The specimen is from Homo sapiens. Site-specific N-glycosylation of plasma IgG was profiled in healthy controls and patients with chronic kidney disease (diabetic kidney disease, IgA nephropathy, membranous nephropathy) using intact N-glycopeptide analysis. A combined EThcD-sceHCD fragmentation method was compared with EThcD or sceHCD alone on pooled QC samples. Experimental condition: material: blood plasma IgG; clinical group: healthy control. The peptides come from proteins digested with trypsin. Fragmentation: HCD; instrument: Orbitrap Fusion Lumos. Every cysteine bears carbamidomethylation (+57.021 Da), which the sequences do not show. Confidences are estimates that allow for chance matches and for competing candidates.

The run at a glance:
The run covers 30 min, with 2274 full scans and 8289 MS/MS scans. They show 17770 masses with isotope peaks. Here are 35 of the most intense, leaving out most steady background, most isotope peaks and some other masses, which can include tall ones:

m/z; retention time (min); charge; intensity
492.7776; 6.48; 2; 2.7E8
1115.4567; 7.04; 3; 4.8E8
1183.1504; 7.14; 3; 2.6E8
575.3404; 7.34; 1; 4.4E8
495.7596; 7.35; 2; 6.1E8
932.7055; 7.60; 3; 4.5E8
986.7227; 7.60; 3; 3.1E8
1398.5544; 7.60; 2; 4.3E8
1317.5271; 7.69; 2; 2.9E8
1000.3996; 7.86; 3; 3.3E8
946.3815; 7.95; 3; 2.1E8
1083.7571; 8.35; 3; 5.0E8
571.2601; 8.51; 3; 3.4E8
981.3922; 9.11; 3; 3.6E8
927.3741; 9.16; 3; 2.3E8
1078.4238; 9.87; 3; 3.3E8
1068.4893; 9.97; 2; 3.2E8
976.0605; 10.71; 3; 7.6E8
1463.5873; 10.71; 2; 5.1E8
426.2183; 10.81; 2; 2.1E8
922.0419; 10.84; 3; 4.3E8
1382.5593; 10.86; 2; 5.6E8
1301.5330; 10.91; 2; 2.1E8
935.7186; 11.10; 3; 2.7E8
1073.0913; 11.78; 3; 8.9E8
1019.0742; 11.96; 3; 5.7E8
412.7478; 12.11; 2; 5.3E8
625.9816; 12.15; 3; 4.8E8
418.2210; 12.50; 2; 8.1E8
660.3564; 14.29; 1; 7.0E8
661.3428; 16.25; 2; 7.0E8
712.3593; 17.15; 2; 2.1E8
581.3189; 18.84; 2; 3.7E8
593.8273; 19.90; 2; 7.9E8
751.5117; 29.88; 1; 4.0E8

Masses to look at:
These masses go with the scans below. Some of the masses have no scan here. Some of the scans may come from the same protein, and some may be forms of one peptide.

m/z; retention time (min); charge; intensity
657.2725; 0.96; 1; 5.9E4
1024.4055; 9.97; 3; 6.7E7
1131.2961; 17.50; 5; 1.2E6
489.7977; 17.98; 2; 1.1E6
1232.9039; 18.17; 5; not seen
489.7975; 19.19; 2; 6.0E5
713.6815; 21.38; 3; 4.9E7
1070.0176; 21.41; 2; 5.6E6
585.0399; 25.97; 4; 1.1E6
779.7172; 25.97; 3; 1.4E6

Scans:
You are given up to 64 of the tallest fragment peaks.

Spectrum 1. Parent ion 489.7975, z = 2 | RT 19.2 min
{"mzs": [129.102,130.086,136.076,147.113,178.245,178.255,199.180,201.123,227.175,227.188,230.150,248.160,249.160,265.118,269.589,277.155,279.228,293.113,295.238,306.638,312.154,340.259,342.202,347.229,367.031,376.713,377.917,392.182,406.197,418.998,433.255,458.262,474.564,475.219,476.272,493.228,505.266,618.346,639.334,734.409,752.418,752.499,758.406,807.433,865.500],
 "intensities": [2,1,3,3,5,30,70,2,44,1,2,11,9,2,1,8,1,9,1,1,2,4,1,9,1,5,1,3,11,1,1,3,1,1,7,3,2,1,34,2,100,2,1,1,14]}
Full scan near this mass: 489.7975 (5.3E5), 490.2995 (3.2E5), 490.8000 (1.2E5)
Marked peaks: none
Best candidate: not identified

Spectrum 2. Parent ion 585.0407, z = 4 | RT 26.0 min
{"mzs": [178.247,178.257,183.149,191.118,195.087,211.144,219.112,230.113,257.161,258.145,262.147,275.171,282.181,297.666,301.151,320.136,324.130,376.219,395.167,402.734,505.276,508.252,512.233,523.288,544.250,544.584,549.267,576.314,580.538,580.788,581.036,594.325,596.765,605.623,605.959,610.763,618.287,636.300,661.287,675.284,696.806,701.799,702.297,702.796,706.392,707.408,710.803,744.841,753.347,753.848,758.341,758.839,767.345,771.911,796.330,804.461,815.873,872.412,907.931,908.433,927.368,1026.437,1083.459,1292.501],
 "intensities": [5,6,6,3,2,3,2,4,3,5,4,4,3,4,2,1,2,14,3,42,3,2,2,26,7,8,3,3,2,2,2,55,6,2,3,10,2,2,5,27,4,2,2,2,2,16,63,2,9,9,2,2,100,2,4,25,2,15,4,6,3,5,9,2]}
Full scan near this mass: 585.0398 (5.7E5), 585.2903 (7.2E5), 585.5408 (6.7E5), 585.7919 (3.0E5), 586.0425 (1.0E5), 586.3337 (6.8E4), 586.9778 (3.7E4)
Marked peaks:
mz,ion
275.171,y2
376.219,y3
523.288,y4
262.147,y4 2+
594.325,y5
297.666,y5 2+
707.408,y6
804.461,y7
402.734,y7 2+
301.151,b3
549.267,b5
636.300,b6
796.330,b7
927.368,b8
1026.437,b9
1083.459,b10
610.763,b11 2+
675.284,b12 2+
710.803,b13 2+
767.345,b14 2+
815.873,b15 2+
544.250,b15 3+
872.412,b16 2+
907.931,b17 2+
605.623,b17 3+
257.161,y2-H2O
258.145,y2-NH3
505.276,y4-H2O
576.314,y5-H2O
618.287,b6-H2O
701.799,b13-H2O 2+
758.341,b14-H2O 2+
580.538,p-H2O 4+
580.788,p-NH3 4+
183.149,internal-LP-CO
191.118,internal-AF-CO
195.087,internal-GH
211.144,internal-LP
219.112,internal-AF
230.113,internal-TQ
282.181,internal-ALP
324.130,internal-GHE
395.167,internal-GHEA
544.584,b15 3+ isotope
581.036,p-NH3 4+ isotope
605.959,b17 3+ isotope
702.297,b13-H2O 2+ isotope
702.796,b13-H2O 2+ 2nd isotope
758.839,b14-H2O 2+ isotope
908.433,b17 2+ isotope
Best candidate: KGDTFSCMVGHEALPLAFTQK
Posterior probability: 0.99

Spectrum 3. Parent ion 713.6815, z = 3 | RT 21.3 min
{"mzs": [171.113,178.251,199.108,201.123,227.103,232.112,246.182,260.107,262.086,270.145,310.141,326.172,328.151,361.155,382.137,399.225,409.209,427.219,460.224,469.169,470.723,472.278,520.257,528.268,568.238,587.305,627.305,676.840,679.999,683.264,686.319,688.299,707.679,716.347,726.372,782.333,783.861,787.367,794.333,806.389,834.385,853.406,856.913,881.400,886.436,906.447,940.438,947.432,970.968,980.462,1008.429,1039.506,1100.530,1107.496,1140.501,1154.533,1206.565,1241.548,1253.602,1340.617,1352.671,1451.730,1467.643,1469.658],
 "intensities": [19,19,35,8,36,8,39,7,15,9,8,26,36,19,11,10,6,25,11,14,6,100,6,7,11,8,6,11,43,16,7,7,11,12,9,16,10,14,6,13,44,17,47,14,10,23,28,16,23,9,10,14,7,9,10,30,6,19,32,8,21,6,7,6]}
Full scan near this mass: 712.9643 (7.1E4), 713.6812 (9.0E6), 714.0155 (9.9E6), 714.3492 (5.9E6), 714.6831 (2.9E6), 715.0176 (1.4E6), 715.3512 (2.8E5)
Marked peaks:
mz,ion
246.182,y2
472.278,y4
587.305,y5
716.347,y6
853.406,y7
940.438,y8
470.723,y8 2+
1039.506,y9
520.257,y9 2+
1154.533,y10
1253.602,y11
627.305,y11 2+
1352.671,y12
676.840,y12 2+
1451.730,y13
726.372,y13 2+
806.389,y14 2+
856.913,y15 2+
906.447,y16 2+
970.968,y17 2+
679.999,y18 3+
199.108,b2
328.151,b3
427.219,b4
528.268,b5
688.299,b6
787.367,b7
886.436,b8
1100.530,b10
834.385,b15 2+
947.432,b17 2+
310.141,b3-H2O
409.209,b4-H2O
171.113,a2
399.225,a4
707.679,p-H2O 3+
201.123,internal-VT
227.103,internal-PE
232.112,internal-CV-CO
260.107,internal-CV
262.086,internal-TC
326.172,internal-PEV
361.155,internal-VTC
382.137,internal-HED
460.224,internal-VTCV
469.169,internal-SHED
686.319,internal-PEVTCV
Best candidate: TPEVTCVVVDVSHEDPEVK
Posterior probability: 0.99

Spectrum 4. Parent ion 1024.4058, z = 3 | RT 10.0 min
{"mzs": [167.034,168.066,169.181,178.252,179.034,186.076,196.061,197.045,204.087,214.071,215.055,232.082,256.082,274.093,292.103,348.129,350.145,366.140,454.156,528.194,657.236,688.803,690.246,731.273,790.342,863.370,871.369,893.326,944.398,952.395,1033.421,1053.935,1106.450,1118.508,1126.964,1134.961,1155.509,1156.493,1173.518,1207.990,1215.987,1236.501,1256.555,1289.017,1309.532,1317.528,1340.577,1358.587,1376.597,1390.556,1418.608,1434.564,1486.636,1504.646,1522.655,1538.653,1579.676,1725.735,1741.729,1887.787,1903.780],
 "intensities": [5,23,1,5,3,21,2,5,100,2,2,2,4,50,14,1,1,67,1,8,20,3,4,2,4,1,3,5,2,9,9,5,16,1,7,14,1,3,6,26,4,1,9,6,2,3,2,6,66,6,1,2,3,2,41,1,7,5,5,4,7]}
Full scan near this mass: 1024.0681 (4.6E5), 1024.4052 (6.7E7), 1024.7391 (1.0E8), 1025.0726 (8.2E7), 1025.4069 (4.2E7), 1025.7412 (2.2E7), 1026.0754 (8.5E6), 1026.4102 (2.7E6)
Marked peaks: none
Best candidate: not identified

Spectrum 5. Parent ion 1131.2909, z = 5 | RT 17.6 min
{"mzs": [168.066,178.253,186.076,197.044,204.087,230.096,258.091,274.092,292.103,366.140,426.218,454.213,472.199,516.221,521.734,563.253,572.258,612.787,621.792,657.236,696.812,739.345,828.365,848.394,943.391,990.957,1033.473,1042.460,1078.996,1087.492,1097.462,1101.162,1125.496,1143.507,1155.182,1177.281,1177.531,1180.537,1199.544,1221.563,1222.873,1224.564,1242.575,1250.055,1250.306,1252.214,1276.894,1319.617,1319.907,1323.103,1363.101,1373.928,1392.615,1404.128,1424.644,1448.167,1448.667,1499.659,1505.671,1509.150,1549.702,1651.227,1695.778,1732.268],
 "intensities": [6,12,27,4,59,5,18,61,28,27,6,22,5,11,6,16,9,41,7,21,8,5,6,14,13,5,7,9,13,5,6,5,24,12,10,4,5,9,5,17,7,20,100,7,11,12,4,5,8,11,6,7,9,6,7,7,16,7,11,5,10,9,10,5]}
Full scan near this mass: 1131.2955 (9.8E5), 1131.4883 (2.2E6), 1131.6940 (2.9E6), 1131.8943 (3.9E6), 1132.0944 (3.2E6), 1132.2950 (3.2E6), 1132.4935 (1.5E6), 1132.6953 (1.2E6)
Marked peaks: none
Best candidate: unassigned

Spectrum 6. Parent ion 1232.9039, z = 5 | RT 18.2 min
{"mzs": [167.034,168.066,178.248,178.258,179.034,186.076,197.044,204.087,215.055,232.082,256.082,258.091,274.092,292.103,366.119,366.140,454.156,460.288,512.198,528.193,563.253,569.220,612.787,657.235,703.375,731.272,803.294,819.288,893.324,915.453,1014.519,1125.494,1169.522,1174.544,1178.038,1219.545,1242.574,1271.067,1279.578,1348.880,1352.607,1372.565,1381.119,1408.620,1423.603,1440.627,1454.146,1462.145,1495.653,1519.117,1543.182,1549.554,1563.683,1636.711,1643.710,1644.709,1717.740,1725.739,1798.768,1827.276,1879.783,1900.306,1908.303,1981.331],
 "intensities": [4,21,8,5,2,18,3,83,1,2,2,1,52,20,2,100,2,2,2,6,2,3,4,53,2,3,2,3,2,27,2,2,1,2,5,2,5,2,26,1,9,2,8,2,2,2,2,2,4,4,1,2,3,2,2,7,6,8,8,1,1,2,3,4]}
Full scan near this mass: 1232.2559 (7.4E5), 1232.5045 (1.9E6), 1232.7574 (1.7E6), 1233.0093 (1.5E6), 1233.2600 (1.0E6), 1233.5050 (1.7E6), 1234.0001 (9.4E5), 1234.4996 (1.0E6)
Marked peaks: none
Best candidate: none found

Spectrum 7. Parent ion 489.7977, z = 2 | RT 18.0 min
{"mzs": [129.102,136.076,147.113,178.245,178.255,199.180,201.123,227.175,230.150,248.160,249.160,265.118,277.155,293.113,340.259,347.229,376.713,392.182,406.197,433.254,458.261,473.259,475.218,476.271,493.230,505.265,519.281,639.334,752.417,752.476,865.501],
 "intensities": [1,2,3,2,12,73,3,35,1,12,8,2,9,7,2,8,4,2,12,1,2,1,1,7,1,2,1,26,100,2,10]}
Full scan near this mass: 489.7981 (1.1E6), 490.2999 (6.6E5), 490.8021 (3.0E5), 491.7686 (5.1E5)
Marked peaks: none
Best candidate: no confident match

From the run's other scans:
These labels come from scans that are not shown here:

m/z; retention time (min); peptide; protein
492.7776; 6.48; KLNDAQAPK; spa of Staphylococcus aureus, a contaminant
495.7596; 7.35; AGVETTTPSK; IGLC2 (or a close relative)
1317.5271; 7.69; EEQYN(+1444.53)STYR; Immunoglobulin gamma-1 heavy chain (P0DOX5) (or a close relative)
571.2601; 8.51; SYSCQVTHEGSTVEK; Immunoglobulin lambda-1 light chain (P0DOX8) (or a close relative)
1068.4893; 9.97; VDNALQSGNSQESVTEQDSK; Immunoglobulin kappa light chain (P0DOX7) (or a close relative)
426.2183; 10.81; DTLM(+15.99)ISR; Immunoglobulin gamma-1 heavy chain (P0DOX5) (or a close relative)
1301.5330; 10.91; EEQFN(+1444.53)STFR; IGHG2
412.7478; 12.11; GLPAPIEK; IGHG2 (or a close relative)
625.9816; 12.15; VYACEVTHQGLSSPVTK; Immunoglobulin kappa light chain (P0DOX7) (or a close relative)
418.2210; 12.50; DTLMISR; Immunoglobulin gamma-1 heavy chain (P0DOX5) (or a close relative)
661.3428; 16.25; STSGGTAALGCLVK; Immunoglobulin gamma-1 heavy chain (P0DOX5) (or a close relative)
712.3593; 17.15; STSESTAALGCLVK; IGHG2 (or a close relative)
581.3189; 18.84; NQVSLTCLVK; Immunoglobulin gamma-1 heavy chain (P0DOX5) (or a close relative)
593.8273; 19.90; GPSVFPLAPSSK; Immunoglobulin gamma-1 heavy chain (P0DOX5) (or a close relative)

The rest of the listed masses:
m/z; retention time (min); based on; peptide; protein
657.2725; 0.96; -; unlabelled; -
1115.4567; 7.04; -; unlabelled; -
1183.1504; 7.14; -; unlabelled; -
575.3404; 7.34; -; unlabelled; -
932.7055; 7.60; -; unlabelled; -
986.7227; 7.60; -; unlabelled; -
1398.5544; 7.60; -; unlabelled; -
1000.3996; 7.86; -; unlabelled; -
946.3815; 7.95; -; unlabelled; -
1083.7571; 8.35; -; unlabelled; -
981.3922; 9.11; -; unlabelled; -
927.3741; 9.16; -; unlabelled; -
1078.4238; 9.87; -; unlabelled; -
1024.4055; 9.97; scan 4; unlabelled; -
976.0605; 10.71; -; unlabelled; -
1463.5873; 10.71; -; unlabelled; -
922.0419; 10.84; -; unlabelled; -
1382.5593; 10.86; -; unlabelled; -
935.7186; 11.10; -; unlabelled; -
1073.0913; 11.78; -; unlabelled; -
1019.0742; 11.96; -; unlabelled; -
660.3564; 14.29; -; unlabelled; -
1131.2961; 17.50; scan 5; unlabelled; -
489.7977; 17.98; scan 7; unlabelled; -
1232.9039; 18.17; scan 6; unlabelled; -
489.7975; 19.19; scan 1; unlabelled; -
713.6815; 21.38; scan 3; TPEVTCVVVDVSHEDPEVK; Immunoglobulin gamma-1 heavy chain (P0DOX5) (or a close relative)
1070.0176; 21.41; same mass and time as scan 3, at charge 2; TPEVTCVVVDVSHEDPEVK; Immunoglobulin gamma-1 heavy chain (P0DOX5) (or a close relative)
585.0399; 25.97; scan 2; KGDTFSCMVGHEALPLAFTQK; IGHA1
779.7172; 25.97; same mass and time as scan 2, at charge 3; KGDTFSCMVGHEALPLAFTQK; IGHA1
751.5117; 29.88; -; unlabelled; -